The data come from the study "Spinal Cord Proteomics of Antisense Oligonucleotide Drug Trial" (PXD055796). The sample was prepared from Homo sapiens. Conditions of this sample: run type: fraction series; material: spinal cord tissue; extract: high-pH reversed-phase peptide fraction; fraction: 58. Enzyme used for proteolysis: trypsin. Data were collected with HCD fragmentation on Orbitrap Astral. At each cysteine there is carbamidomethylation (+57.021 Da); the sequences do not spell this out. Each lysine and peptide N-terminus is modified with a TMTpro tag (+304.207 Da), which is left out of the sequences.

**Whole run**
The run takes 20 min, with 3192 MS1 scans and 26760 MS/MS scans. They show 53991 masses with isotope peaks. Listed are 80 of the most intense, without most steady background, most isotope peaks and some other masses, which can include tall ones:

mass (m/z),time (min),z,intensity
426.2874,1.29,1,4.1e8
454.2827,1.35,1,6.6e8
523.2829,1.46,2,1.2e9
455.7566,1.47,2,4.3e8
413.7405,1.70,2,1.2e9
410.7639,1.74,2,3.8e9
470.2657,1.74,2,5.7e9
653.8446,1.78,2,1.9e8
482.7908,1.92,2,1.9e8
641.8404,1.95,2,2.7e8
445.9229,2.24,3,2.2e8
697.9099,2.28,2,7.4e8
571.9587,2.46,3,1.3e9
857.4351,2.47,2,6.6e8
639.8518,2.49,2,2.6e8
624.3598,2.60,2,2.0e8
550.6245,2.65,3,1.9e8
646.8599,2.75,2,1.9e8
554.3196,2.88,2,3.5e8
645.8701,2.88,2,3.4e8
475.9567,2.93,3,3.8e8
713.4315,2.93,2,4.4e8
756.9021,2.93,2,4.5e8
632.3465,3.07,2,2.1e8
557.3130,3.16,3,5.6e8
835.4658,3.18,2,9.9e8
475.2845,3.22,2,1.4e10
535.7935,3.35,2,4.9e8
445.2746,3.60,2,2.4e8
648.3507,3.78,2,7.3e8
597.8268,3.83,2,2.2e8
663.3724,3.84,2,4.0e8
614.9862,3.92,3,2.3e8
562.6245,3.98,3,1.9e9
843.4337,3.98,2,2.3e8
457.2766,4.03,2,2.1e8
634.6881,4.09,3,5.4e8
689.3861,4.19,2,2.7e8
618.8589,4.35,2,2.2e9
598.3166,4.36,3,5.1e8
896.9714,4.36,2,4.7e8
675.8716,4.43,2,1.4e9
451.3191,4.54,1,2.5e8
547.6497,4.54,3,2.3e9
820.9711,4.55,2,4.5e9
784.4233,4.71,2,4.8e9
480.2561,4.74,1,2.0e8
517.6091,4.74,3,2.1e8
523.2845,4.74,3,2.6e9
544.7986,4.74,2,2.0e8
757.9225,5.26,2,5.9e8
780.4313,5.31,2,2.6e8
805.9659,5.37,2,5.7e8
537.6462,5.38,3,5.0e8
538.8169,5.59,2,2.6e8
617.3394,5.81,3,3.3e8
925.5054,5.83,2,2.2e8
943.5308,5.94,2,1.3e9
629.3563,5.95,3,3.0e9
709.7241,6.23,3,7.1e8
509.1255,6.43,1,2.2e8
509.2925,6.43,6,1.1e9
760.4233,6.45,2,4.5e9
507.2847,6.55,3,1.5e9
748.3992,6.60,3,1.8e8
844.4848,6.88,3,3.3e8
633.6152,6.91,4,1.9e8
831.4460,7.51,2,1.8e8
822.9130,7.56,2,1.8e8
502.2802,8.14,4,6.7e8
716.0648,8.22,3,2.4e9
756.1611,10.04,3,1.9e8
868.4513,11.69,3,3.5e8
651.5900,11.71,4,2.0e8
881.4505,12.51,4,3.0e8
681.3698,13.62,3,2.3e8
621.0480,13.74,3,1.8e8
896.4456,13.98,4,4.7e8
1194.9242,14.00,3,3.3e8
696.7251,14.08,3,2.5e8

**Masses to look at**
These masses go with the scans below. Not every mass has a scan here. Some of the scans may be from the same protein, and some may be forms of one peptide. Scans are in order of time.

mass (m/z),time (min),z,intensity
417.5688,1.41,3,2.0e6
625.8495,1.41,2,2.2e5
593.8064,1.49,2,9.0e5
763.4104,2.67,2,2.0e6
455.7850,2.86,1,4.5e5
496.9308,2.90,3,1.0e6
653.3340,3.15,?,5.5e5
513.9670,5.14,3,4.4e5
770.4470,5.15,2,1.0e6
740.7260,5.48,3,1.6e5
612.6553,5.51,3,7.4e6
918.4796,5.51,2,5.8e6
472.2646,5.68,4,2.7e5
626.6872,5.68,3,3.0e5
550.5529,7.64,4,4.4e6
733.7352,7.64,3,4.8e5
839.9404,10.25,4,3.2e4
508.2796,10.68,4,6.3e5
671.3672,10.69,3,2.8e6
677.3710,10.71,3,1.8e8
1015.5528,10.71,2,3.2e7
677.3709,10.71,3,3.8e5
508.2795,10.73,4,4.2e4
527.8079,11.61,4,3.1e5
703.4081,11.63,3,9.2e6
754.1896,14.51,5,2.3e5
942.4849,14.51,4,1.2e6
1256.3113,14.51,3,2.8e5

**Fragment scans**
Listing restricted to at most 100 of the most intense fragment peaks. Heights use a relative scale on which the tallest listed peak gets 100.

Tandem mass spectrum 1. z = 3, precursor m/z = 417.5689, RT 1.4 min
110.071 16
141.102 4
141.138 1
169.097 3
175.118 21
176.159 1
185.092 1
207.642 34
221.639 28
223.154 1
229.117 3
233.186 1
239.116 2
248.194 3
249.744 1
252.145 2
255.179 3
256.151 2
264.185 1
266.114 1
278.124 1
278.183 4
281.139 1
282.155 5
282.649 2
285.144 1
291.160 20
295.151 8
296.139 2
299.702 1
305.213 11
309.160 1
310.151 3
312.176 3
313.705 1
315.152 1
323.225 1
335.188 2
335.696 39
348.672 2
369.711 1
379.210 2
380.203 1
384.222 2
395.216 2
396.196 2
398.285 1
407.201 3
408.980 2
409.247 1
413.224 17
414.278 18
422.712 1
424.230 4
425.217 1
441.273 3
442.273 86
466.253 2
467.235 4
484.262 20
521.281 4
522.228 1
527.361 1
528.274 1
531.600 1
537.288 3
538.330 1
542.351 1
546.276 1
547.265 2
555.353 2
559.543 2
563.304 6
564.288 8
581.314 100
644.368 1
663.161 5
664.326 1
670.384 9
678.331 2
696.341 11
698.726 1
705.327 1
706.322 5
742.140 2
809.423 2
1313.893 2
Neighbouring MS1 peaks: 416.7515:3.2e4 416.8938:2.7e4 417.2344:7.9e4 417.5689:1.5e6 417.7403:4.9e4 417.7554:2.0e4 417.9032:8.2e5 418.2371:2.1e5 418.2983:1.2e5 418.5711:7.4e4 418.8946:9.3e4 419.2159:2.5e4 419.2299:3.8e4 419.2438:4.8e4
Peak assignments: immonium H 110.07, int. PA-CO 141.10, int. PA 169.10, y_1 175.12, b_1++ 221.64, int. ID 229.12, b_2++ 278.18, y_5-H2O++ 282.16, y_5-NH3++ 282.65, y_5++ 291.16, y_2-NH3 295.15, cleaved tag 305.21, int. ATH 310.15, y_2 312.18, b_3++ 335.70, y_6++ 348.67, b_4++ 384.22, y_3-H2O 395.22, y_3-NH3 396.20, int. PATH 407.20, y_3 413.22, a_1 414.28, b_1 442.27, y_4-H2O 466.25, y_4-NH3 467.24, y_4 484.26, a_2 527.36, b_2 555.35, y_5-H2O 563.30, y_5-NH3 564.29, y_5 581.31, b_3 670.38, y_6-H2O 678.33, y_6 696.34, y_7 809.42
Possible peptides:
1. HIDPATHR - 0.99
Source protein: Fatty acid synthase (FASN, P49327)

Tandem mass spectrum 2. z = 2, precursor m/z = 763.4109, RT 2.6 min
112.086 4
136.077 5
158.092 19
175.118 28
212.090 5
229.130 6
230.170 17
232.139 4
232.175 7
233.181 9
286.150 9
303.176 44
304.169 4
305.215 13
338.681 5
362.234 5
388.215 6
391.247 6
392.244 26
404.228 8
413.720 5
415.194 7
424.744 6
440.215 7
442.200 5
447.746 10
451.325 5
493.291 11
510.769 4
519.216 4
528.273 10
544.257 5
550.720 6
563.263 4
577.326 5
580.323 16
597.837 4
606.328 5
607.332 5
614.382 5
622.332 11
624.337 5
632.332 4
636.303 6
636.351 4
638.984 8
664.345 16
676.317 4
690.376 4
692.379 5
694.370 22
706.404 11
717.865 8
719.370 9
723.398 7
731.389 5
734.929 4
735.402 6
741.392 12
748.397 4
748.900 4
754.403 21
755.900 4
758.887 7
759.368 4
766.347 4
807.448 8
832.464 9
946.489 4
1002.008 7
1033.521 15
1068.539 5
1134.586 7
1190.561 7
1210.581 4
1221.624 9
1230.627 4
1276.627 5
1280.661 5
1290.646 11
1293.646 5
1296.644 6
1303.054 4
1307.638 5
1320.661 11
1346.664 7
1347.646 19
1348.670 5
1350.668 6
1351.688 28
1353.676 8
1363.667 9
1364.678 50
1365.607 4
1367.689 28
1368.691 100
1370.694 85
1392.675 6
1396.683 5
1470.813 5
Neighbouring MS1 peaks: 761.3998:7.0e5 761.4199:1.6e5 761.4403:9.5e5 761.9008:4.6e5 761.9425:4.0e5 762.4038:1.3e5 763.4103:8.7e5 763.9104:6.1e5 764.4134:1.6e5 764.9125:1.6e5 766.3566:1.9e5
Peak assignments: immonium R-NH3 112.09, y_1-NH3 158.09, y_1 175.12, y_2-NH3 229.13, y_3-NH3 286.15, y_3 303.18, cleaved tag 305.22, b_1 392.24, y_4-NH3 415.19, b_2 493.29, y_5-NH3 528.27, b_3 580.32, y_6 632.33, b_4 694.37, y_7 719.37, prec-H2O++ 754.40, b_5 807.45, y_9 946.49, y_10 1033.52, b_10 1280.66, b_11 1351.69
Possible peptides:
1. STSNISSLEGAR - 0.99
Source protein: Fatty acid synthase (FASN, P49327)

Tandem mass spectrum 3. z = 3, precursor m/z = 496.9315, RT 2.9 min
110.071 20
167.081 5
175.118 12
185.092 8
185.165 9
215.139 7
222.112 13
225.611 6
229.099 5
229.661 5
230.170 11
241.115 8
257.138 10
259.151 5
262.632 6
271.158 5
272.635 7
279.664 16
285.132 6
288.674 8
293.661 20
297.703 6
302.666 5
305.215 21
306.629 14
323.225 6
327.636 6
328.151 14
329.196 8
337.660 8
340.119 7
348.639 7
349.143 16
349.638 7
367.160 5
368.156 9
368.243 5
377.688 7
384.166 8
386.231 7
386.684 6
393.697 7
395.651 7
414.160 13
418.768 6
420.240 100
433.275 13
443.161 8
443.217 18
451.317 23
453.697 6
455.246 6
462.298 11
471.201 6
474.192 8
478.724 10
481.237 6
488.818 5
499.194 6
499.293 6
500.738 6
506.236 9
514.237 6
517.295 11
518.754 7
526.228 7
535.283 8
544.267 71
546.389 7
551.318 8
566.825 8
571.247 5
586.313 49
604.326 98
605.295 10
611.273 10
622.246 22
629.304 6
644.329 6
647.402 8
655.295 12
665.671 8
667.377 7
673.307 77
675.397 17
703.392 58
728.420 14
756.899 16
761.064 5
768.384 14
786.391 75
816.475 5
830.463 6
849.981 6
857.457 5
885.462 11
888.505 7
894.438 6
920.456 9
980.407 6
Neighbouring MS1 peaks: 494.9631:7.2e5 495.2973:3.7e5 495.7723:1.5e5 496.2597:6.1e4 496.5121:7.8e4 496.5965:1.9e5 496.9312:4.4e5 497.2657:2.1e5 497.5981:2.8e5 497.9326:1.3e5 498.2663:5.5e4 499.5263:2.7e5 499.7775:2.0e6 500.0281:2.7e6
Peak assignments: immonium H 110.07, int. PS-H2O 167.08, y_1 175.12, int. PS 185.09, y_3++ 222.11, y_4++ 272.64, cleaved tag 305.22, y_5-H2O++ 328.15, int. ETH 368.16, y_6++ 393.70, b_1 420.24, y_3 443.22, int. IETH 481.24, int. ETHM 499.19, b_2 517.30, y_4 544.27, b_3-H2O 586.31, b_3 604.33, y_5-H2O 655.30, y_5 673.31, a_4 675.40, b_4 703.39, y_6-H2O 768.38, y_6 786.39, b_5 816.48, y_7 885.46
Possible peptides:
1. DPSVIETHMR - 0.99
Source protein: Glycoprotein endo-alpha-1,2-mannosidase (MANEA, Q5SRI9)

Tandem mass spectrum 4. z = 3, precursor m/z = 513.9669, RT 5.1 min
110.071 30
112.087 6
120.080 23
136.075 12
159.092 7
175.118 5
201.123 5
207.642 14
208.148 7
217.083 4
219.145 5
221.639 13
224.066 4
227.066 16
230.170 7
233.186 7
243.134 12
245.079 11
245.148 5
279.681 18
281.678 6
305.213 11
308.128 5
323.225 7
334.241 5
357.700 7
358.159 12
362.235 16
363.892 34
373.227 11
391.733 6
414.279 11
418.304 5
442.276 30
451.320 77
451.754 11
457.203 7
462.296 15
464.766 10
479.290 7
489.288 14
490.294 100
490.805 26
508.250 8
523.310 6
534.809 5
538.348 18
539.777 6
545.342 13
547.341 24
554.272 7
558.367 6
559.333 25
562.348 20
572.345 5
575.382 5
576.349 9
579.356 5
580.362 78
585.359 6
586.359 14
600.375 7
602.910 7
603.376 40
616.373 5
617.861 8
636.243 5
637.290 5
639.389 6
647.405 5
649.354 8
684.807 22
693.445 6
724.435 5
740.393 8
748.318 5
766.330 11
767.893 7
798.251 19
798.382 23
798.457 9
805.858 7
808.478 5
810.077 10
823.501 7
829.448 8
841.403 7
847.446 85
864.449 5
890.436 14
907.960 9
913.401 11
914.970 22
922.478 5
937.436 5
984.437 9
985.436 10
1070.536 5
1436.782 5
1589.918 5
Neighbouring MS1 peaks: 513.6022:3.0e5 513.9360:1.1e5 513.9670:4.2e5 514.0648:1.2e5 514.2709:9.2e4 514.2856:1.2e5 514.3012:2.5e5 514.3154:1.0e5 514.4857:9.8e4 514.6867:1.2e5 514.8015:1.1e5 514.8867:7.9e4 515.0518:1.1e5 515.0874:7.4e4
Peak assignments: y_2-H2O++ 281.68, cleaved tag 305.21, a_1 334.24, int. LED 358.16, b_1 362.24, y_1 451.32, a_2 462.30, b_2 490.29, y_2-H2O 562.35, a_3 575.38, y_2 580.36, b_3 603.38, y_3 693.45, y_4 808.48, b_5 847.45
Possible peptides:
1. GQLEDLEK - 0.99
Source protein: Girdin (CCDC88A, Q3V6T2)

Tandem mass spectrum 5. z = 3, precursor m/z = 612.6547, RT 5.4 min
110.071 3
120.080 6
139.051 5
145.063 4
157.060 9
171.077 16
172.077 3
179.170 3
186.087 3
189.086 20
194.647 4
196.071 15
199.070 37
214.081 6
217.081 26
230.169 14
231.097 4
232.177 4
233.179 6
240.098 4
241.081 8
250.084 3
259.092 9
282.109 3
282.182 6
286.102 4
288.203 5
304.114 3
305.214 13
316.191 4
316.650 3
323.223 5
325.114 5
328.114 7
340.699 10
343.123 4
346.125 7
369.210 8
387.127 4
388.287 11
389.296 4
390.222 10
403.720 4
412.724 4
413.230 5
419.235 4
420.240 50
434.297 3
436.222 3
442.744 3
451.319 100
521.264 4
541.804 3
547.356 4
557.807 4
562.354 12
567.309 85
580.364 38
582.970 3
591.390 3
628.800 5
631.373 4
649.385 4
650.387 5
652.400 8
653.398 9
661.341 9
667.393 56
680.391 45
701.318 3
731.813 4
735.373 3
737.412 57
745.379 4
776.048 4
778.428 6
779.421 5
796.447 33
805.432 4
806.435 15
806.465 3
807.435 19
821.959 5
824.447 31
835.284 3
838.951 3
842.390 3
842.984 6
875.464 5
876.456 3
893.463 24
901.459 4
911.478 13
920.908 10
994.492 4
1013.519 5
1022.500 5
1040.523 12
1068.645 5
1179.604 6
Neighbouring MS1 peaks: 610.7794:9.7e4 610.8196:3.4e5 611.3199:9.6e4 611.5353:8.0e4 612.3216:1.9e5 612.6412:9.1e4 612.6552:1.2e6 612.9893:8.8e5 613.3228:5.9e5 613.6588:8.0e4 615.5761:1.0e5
Peak assignments: immonium F 120.08, int. SE-CO 189.09, int. SE-H2O 199.07, int. SE 217.08, int. EE-CO 231.10, int. EE-H2O 241.08, int. EE 259.09, int. SSE-H2O 286.10, int. SSE 304.11, cleaved tag 305.21, int. SEE-H2O 328.11, int. SEE 346.13, b_1 420.24, y_1-NH3 434.30, y_1 451.32, y_2-H2O 562.35, b_2 567.31, y_2 580.36, y_3-H2O 649.39, a_3 652.40, y_3 667.39, b_3 680.39, b_4 737.41, y_4-H2O 778.43, a_5 796.45, b_5-H2O 806.44, b_5 824.45, b_6-H2O 893.46, b_6 911.48, y_6-H2O 994.49, b_7-H2O 1022.50, b_7 1040.52
Possible peptides:
1. DFLGSSEESEK - 0.99
Source protein: Lethal(2) giant larvae protein homolog 1 (LLGL1, Q15334)

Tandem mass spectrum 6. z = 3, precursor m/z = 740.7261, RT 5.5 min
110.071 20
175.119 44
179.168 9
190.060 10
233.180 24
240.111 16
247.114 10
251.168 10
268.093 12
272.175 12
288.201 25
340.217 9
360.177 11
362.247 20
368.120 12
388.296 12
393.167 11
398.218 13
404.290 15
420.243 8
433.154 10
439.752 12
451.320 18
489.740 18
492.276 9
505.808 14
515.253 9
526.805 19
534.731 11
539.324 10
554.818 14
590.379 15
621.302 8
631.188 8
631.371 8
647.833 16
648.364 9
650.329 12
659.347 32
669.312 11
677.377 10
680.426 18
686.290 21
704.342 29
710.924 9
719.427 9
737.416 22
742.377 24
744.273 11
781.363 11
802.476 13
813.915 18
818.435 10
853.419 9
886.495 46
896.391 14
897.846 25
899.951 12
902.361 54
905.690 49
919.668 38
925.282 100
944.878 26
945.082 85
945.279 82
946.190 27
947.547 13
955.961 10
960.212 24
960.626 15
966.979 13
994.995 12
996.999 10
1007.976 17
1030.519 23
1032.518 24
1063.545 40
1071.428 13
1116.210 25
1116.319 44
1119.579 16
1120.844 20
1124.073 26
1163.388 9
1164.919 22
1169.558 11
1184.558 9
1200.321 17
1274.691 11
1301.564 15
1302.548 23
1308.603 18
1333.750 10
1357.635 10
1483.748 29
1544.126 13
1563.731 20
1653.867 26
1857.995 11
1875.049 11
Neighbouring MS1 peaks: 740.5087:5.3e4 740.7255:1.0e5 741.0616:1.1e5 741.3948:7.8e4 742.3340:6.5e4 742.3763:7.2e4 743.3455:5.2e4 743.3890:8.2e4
Peak assignments: none
Possible peptides: no reliable match

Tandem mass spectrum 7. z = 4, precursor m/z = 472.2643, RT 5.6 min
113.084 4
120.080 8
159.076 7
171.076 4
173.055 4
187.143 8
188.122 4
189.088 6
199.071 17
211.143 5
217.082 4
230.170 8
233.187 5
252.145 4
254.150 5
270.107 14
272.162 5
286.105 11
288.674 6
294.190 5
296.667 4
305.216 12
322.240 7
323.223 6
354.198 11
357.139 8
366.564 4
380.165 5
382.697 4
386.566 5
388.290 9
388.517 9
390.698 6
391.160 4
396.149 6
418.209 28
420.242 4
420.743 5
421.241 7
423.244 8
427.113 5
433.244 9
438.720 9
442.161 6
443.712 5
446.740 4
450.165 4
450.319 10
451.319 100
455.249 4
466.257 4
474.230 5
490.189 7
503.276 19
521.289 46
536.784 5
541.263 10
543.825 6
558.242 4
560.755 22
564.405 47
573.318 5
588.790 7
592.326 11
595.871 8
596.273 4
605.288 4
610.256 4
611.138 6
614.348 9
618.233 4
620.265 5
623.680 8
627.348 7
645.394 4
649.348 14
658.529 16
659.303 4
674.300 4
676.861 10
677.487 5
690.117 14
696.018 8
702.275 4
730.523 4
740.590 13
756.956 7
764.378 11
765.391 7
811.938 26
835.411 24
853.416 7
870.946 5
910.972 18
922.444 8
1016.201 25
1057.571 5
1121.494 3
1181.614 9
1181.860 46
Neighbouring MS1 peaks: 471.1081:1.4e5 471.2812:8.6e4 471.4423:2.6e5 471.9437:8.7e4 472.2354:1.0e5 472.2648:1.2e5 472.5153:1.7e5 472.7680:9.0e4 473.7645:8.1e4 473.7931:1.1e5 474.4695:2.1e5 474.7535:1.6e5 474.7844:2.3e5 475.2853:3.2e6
Peak assignments: int. SAL-H2O 254.15, int. SAL 272.16, cleaved tag 305.22, b_1 420.24, y_1 451.32, b_2-H2O 503.28, b_2 521.29, y_2 564.41, b_3 592.33, b_4 649.35, y_3 677.49, b_5 764.38, b_6 835.41, b_7 922.44
Possible peptides:
1. DTAGDASESALLK - 0.99
Source protein: Sodium/potassium-transporting ATPase subunit alpha-2 (ATP1A2, P50993)

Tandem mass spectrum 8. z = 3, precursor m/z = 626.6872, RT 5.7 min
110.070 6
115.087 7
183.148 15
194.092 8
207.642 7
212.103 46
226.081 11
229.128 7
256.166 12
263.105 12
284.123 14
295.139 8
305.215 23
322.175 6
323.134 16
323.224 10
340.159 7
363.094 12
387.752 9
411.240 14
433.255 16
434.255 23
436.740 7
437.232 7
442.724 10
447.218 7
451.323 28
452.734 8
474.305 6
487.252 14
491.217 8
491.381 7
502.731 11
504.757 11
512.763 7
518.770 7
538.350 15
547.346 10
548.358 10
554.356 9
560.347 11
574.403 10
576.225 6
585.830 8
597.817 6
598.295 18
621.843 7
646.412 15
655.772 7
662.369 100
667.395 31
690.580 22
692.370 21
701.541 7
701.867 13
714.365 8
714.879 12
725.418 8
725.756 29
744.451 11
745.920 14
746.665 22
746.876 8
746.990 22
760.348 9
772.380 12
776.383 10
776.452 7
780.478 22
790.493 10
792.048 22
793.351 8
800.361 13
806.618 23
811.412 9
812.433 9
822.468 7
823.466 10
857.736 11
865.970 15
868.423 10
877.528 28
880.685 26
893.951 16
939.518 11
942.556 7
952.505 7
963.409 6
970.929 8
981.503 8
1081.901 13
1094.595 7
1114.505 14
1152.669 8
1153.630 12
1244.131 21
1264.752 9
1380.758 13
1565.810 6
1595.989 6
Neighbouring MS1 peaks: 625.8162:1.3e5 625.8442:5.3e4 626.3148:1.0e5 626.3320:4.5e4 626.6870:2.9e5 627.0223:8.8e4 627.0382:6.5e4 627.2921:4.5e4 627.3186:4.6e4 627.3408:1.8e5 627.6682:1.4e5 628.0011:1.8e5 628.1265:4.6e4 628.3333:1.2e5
Peak assignments: cleaved tag 305.22, b_1 434.26, y_1 451.32, y_2 538.35, b_2 547.35, b_3 662.37, y_3 667.40, y_4 780.48, y_5 877.53
Possible peptides:
1. ELDPNQPLESK - 0.99
Source protein: E3 ubiquitin-protein ligase PDZRN3 (PDZRN3, Q9UPQ7)

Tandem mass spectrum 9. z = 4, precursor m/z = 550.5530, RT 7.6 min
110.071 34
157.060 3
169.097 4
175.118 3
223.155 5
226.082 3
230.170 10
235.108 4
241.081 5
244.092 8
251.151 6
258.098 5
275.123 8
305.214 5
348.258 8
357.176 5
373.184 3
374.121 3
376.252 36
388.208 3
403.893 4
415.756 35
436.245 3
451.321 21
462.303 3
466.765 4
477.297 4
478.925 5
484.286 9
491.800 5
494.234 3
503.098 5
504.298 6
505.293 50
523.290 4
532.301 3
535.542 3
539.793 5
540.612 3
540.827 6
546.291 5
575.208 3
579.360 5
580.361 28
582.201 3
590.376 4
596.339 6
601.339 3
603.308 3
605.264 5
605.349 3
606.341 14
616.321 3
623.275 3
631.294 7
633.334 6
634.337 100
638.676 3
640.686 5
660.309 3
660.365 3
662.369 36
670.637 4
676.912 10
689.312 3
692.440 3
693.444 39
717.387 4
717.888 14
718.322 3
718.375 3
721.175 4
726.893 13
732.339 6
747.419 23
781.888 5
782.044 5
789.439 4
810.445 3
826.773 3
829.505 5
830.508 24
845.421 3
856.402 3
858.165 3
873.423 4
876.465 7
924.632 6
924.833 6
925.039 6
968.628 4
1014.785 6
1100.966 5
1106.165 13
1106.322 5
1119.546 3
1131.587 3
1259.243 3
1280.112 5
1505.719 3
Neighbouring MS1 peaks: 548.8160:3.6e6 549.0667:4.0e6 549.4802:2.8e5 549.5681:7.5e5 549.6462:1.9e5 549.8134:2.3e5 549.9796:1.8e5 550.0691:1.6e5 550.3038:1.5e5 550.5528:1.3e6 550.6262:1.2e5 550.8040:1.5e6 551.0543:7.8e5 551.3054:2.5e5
Peak assignments: immonium H 110.07, int. LH-CO 223.16, int. EN-H2O 226.08, int. EN 244.09, int. LH 251.15, int. HH 275.12, cleaved tag 305.21, a_1 348.26, int. LEN 357.18, b_1 376.25, int. LHH 388.21, y_4++ 415.76, y_1 451.32, a_2 477.30, y_5++ 484.29, int. NELH 494.23, b_2 505.29, b_11+++ 540.61, y_6++ 540.83, prec-NH3++++ 546.29, y_2 580.36, y_7-H2O++ 596.34, y_7++ 605.35, a_3 606.34, b_3-H2O 616.32, b_3 634.34, y_8++ 662.37, y_3 693.44, y_9-H2O++ 717.89, y_9-NH3++ 718.38, y_9++ 726.89, b_4 747.42, y_4 830.51, b_5 876.47, b_7 1119.55
Possible peptides:
1. AEELENELHHLEK - 0.99
Source protein: Girdin (CCDC88A, Q3V6T2)

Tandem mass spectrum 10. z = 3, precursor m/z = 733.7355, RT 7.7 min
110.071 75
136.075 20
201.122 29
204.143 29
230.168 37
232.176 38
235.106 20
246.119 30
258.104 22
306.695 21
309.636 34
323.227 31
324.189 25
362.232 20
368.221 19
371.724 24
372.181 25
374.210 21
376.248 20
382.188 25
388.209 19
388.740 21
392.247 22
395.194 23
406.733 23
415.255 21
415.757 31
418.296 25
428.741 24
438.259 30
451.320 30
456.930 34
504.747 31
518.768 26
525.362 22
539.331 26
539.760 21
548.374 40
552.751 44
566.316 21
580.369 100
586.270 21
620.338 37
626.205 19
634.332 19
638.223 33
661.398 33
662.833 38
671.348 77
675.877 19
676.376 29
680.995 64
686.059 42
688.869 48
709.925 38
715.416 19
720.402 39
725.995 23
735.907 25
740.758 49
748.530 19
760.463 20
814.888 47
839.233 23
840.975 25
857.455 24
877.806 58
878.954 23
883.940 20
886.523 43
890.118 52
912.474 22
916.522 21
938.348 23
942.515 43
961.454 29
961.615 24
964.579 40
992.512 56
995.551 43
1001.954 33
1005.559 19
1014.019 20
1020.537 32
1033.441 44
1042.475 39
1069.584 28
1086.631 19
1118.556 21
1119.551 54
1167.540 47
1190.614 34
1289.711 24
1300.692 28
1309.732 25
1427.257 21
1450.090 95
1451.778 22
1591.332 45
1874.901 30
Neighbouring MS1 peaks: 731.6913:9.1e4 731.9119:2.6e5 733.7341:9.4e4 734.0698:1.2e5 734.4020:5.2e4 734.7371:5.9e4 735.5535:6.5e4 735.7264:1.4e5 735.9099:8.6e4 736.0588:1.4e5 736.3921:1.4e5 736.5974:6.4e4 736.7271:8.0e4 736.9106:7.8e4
The same neutral mass as scan 9, in a different charge state and at about the same time. The peaks in common include scan 9's b_1, b_3, b_7, y_1, y_2 and y_4++.
Peak assignments: immonium H 110.07, b_1 376.25, y_4++ 415.76, y_1 451.32, y_2 580.37, b_3 634.33, y_12++ 912.47, b_7 1119.55
Possible peptides:
1. AEELENELHHLEK - 0.90
Source protein: Girdin (CCDC88A, Q3V6T2)

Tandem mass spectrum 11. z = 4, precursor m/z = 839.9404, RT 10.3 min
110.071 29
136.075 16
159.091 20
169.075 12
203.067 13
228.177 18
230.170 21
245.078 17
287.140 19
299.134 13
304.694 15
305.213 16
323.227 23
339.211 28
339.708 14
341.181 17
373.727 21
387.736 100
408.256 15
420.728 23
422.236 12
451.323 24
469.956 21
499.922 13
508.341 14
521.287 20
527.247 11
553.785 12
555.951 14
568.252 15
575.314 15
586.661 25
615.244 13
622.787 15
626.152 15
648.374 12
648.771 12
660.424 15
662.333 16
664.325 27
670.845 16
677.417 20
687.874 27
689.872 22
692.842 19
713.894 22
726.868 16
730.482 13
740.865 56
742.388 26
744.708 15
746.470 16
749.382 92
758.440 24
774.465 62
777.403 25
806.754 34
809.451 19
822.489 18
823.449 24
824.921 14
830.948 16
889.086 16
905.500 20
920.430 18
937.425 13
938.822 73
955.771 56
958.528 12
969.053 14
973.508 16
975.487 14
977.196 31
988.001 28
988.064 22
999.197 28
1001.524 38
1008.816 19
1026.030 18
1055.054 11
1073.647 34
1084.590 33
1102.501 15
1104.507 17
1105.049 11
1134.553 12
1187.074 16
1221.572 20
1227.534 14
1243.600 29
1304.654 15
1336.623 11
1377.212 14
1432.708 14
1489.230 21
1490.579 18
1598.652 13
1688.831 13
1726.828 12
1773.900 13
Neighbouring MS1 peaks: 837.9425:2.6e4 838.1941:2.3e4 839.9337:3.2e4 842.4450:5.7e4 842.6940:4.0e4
Peak assignments: immonium H 110.07, cleaved tag 305.21, y_3++ 339.21, y_4++ 387.74, y_1 451.32, b_2 521.29, b_10++ 664.33, y_3 677.42, b_11++ 692.84, b_12-NH3++ 740.87, b_12++ 749.38, y_4 774.47, b_14-NH3++ 824.92, y_5 905.50, b_17-NH3++ 975.49, b_19++ 1105.05
Possible peptides:
1. TDPGTATNHQGLPAVDSEILEMPPEK at M+1 - 0.90
Source protein: UBX domain-containing protein 7 (UBXN7, O94888)

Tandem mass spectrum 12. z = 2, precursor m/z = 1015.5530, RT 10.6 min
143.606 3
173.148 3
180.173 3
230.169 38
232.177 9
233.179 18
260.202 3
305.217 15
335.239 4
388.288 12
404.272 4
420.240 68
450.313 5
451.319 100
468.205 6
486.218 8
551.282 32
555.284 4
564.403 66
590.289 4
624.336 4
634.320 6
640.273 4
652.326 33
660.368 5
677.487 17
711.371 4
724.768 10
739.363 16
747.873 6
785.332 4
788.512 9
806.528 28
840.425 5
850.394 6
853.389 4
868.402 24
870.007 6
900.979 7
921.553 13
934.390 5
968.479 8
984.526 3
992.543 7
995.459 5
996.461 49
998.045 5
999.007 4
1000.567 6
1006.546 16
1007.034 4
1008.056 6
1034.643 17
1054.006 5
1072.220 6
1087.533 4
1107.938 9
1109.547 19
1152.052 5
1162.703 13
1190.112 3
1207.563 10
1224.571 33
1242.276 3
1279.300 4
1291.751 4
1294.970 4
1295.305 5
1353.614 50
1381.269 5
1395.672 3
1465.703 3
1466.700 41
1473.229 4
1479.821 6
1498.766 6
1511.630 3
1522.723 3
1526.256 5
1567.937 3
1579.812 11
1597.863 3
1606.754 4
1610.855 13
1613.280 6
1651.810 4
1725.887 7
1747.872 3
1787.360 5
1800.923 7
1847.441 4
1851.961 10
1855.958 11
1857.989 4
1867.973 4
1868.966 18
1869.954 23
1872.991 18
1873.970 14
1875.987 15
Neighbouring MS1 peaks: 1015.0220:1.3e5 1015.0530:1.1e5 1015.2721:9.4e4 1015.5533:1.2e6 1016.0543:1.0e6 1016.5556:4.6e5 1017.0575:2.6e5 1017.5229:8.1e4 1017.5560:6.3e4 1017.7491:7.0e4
Peak assignments: b_1 420.24, y_1 451.32, int. EQLD 486.22, b_2 551.28, y_2 564.40, a_3 624.34, b_3-H2O 634.32, b_3 652.33, y_3 677.49, b_4 739.36, y_4-H2O 788.51, y_4 806.53, b_5-H2O 850.39, b_5 868.40, y_5 921.55, b_6 996.46, prec-H2O++ 1006.55, prec-NH3++ 1007.03, y_6 1034.64, b_7 1109.55, y_7 1162.70, b_8 1224.57, y_8 1291.75, b_9 1353.61, b_10 1466.70, y_10 1479.82, y_11 1610.86
Possible peptides:
1. DMTSEQLDEILK - 0.99
Source protein: Sodium/potassium-transporting ATPase subunit alpha-2 (ATP1A2, P50993)

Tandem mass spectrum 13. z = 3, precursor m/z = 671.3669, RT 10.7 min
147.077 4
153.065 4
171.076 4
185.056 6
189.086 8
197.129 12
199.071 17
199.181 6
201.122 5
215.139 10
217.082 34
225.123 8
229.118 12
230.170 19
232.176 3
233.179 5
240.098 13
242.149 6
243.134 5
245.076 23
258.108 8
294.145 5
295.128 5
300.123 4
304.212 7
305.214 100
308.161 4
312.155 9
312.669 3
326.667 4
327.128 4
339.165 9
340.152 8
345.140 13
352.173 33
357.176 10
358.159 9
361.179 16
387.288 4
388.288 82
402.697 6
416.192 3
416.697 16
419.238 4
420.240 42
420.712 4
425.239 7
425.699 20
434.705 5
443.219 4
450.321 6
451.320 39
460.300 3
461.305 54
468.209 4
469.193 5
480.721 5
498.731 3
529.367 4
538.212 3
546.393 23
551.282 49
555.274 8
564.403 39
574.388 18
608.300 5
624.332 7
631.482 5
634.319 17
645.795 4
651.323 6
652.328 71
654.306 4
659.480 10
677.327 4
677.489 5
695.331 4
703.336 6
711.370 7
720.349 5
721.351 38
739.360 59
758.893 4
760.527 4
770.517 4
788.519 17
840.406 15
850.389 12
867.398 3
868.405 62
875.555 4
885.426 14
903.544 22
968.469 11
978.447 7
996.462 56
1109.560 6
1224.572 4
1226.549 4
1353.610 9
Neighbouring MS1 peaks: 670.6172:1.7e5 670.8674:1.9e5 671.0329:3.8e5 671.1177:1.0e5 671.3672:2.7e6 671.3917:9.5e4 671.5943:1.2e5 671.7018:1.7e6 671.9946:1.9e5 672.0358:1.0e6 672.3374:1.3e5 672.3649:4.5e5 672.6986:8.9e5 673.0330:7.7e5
Relative to scan 12, this peptide measures about 18.01 Da lighter. Shared peaks include scan 12's b_3, b_4, b_5, b_6, b_8, y_1, y_2 and y_3. Moved by the same mass: scan 12's y_4 to 788.52, y_5 to 903.54.
Peak assignments: cleaved tag 305.21, int. SEQ-H2O 327.13, int. LDE[Dehydrated] 340.15, int. SEQ 345.14, int. QLD 357.18, b_1 420.24, y_1 451.32, int. QLDE[Dehydrated] 468.21, y_2-H2O 546.39, b_2 551.28, y_2 564.40, a_3 624.33, b_3-H2O 634.32, b_3 652.33, y_3-H2O 659.48, y_3 677.49, a_4 711.37, b_4-H2O 721.35, b_4 739.36, y_4 788.52, a_5 840.41, b_5-H2O 850.39, b_5 868.41, y_5 903.54, a_6 968.47, b_6-H2O 978.45, b_6 996.46, b_8 1224.57
Possible peptides:
1. DMTSEQLDE[Dehydrated]ILK - 0.80
Source protein: Sodium/potassium-transporting ATPase subunit alpha-2 (ATP1A2, P50993), if the peptide is right

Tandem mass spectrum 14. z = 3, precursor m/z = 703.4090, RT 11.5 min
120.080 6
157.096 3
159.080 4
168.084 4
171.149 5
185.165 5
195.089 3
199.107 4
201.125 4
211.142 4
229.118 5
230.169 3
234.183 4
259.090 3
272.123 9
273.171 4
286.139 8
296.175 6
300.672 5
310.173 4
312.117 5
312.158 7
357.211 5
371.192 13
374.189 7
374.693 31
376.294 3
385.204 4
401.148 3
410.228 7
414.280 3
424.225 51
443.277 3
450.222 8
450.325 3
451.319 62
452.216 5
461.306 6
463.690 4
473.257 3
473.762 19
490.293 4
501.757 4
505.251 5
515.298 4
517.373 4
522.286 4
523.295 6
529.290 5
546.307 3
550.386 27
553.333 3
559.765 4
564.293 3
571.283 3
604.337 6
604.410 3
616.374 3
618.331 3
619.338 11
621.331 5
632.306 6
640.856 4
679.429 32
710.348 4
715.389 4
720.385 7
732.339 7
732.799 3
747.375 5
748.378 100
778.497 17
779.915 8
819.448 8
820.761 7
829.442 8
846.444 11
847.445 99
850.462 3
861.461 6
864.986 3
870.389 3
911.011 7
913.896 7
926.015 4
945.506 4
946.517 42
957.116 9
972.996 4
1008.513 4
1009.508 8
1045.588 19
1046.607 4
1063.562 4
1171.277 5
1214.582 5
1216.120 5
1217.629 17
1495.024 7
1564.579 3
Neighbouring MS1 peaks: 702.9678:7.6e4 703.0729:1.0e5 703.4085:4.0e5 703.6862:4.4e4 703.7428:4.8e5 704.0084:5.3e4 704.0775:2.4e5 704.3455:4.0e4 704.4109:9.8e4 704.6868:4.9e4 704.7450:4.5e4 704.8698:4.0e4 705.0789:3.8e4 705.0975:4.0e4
Peak assignments: int. VG 157.10, int. EV-CO 201.13, int. EV 229.12, int. EE 259.09, int. VGD 272.12, int. GDL 286.14, int. VVGD 371.19, y_1 451.32, b_2 490.29, y_2 550.39, b_3 619.34, y_3 679.43, a_4 720.39, b_4 748.38, y_4 778.50, a_5 819.45, b_5-H2O 829.44, b_5 847.45, b_6 946.52, b_7 1045.59, y_7-NH3 1046.61, b_9 1217.63
Possible peptides:
1. NAEEVVVGDLVEVK - 0.99
Source protein: Sodium/potassium-transporting ATPase subunit alpha-2 (ATP1A2, P50993) (or a close relative)

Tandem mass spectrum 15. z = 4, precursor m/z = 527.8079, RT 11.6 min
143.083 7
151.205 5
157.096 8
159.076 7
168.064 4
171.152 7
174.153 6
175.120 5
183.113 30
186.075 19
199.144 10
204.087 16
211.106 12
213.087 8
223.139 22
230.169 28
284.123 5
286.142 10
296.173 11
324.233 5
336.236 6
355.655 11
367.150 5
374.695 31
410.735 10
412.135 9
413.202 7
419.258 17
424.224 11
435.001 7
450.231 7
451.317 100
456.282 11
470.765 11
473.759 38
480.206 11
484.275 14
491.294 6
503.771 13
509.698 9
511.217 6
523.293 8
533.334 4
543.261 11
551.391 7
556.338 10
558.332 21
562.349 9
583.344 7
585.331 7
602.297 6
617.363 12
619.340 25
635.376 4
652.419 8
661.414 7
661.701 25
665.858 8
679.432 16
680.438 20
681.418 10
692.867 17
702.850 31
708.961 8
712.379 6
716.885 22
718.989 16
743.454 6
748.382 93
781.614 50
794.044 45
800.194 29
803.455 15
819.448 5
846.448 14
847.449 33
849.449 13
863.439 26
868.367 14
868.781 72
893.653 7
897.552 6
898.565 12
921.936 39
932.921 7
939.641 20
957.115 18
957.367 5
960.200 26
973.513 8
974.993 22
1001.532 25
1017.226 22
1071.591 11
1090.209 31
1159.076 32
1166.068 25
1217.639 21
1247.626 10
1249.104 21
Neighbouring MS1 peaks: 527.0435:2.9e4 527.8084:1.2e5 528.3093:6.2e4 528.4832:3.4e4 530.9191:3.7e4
The same neutral mass as scan 14, at another charge and at about the same time. The peaks in common include that scan's b_3, b_4, b_5, b_9, y_1 and y_3.
Peak assignments: b_1 419.26, y_1 451.32, b_3 619.34, y_3 679.43, b_4 748.38, b_5 847.45, b_9 1217.64
Possible peptides:
1. NAEEVVVGDLVEVK - 0.99
Source protein: Sodium/potassium-transporting ATPase subunit alpha-2 (ATP1A2, P50993) (or a close relative)

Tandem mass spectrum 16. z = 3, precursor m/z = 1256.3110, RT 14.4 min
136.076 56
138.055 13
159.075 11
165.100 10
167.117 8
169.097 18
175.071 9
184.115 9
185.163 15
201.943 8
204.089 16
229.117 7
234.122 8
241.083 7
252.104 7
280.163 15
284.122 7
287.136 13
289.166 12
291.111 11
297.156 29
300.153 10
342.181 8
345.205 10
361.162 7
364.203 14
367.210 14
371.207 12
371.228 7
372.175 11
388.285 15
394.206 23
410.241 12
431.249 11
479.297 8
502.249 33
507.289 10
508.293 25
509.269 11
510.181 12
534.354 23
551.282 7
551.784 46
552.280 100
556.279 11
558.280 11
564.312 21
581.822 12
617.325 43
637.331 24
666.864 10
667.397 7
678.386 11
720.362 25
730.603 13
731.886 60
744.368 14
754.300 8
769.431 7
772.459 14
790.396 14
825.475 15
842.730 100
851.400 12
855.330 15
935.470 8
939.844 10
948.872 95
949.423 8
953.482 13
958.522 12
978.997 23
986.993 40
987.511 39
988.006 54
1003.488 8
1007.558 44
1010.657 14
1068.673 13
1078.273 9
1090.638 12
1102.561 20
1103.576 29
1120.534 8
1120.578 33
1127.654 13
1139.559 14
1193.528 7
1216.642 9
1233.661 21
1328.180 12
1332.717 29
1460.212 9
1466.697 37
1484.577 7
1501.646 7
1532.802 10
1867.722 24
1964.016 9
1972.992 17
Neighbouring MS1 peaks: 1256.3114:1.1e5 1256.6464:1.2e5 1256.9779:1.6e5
Peak assignments: immonium Y 136.08, y_16++ 790.40, y_20++ 986.99, b_6-H2O 1003.49, y_11 1007.56, b_7-H2O 1102.56, b_7 1120.58, b_8 1233.66, b_9 1332.72, y_15 1466.70, b_11 1532.80, y_20 1972.99
Possible peptides:
1. LEEEESVLVEAVYPPAQLPCSDGPSPGPGLAVR - 0.90
Source protein: Carnosine synthase 1 (CARNS1, A5YM72)

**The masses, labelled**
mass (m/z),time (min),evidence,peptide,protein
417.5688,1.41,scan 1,HIDPATHR,FASN
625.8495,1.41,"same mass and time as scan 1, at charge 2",HIDPATHR,FASN
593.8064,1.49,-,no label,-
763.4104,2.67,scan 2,STSNISSLEGAR,FASN
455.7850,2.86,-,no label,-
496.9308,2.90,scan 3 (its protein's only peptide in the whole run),DPSVIETHMR,MANEA (rests on one peptide)
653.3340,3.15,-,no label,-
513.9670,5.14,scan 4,GQLEDLEK,CCDC88A
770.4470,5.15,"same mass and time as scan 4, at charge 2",GQLEDLEK,CCDC88A
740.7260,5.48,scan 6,no label,-
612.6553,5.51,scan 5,DFLGSSEESEK,LLGL1
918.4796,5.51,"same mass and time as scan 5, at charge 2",DFLGSSEESEK,LLGL1
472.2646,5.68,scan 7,DTAGDASESALLK,ATP1A2
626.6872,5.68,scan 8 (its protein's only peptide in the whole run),ELDPNQPLESK,PDZRN3 (rests on one peptide)
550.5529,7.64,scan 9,AEELENELHHLEK,CCDC88A
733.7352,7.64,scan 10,AEELENELHHLEK,CCDC88A
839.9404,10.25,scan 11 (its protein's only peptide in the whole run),TDPGTATNHQGLPAVDSEILEMPPEK at M+1,UBXN7 (rests on one peptide)
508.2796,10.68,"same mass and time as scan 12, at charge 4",DMTSEQLDEILK,ATP1A2
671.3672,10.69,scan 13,DMTSEQLDE[Dehydrated]ILK (uncertain),"ATP1A2, if the peptide is right"
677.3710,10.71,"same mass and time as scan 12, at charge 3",DMTSEQLDEILK,ATP1A2
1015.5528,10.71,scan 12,DMTSEQLDEILK,ATP1A2
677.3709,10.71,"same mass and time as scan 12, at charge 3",DMTSEQLDEILK,ATP1A2
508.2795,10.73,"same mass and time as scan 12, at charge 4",DMTSEQLDEILK,ATP1A2
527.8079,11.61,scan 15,NAEEVVVGDLVEVK,ATP1A2 (or a close relative)
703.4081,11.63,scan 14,NAEEVVVGDLVEVK,ATP1A2 (or a close relative)
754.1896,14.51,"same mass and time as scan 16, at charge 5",LEEEESVLVEAVYPPAQLPCSDGPSPGPGLAVR,CARNS1
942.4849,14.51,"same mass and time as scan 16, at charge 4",LEEEESVLVEAVYPPAQLPCSDGPSPGPGLAVR,CARNS1
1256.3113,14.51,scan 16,LEEEESVLVEAVYPPAQLPCSDGPSPGPGLAVR,CARNS1

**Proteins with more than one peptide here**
- Scans 1 and 2: 2 peptides of Fatty acid synthase (FASN, P49327). These scans cover residues 1056-1063 and 1942-1953 of its 2511 residues.
- Scans 4, 9 and 10: 2 peptides of Girdin (CCDC88A, Q3V6T2). These scans cover residues 627-639 and 1210-1217 of its 1871 residues.
- Scans 7, 12, 14 and 15: 3 peptides of Sodium/potassium-transporting ATPase subunit alpha-2 (ATP1A2, P50993). These scans cover residues 179-192, 444-456 and 669-680 of its 1020 residues. 1 of the peptides could also come from a close relative. Scan 13 may belong here too.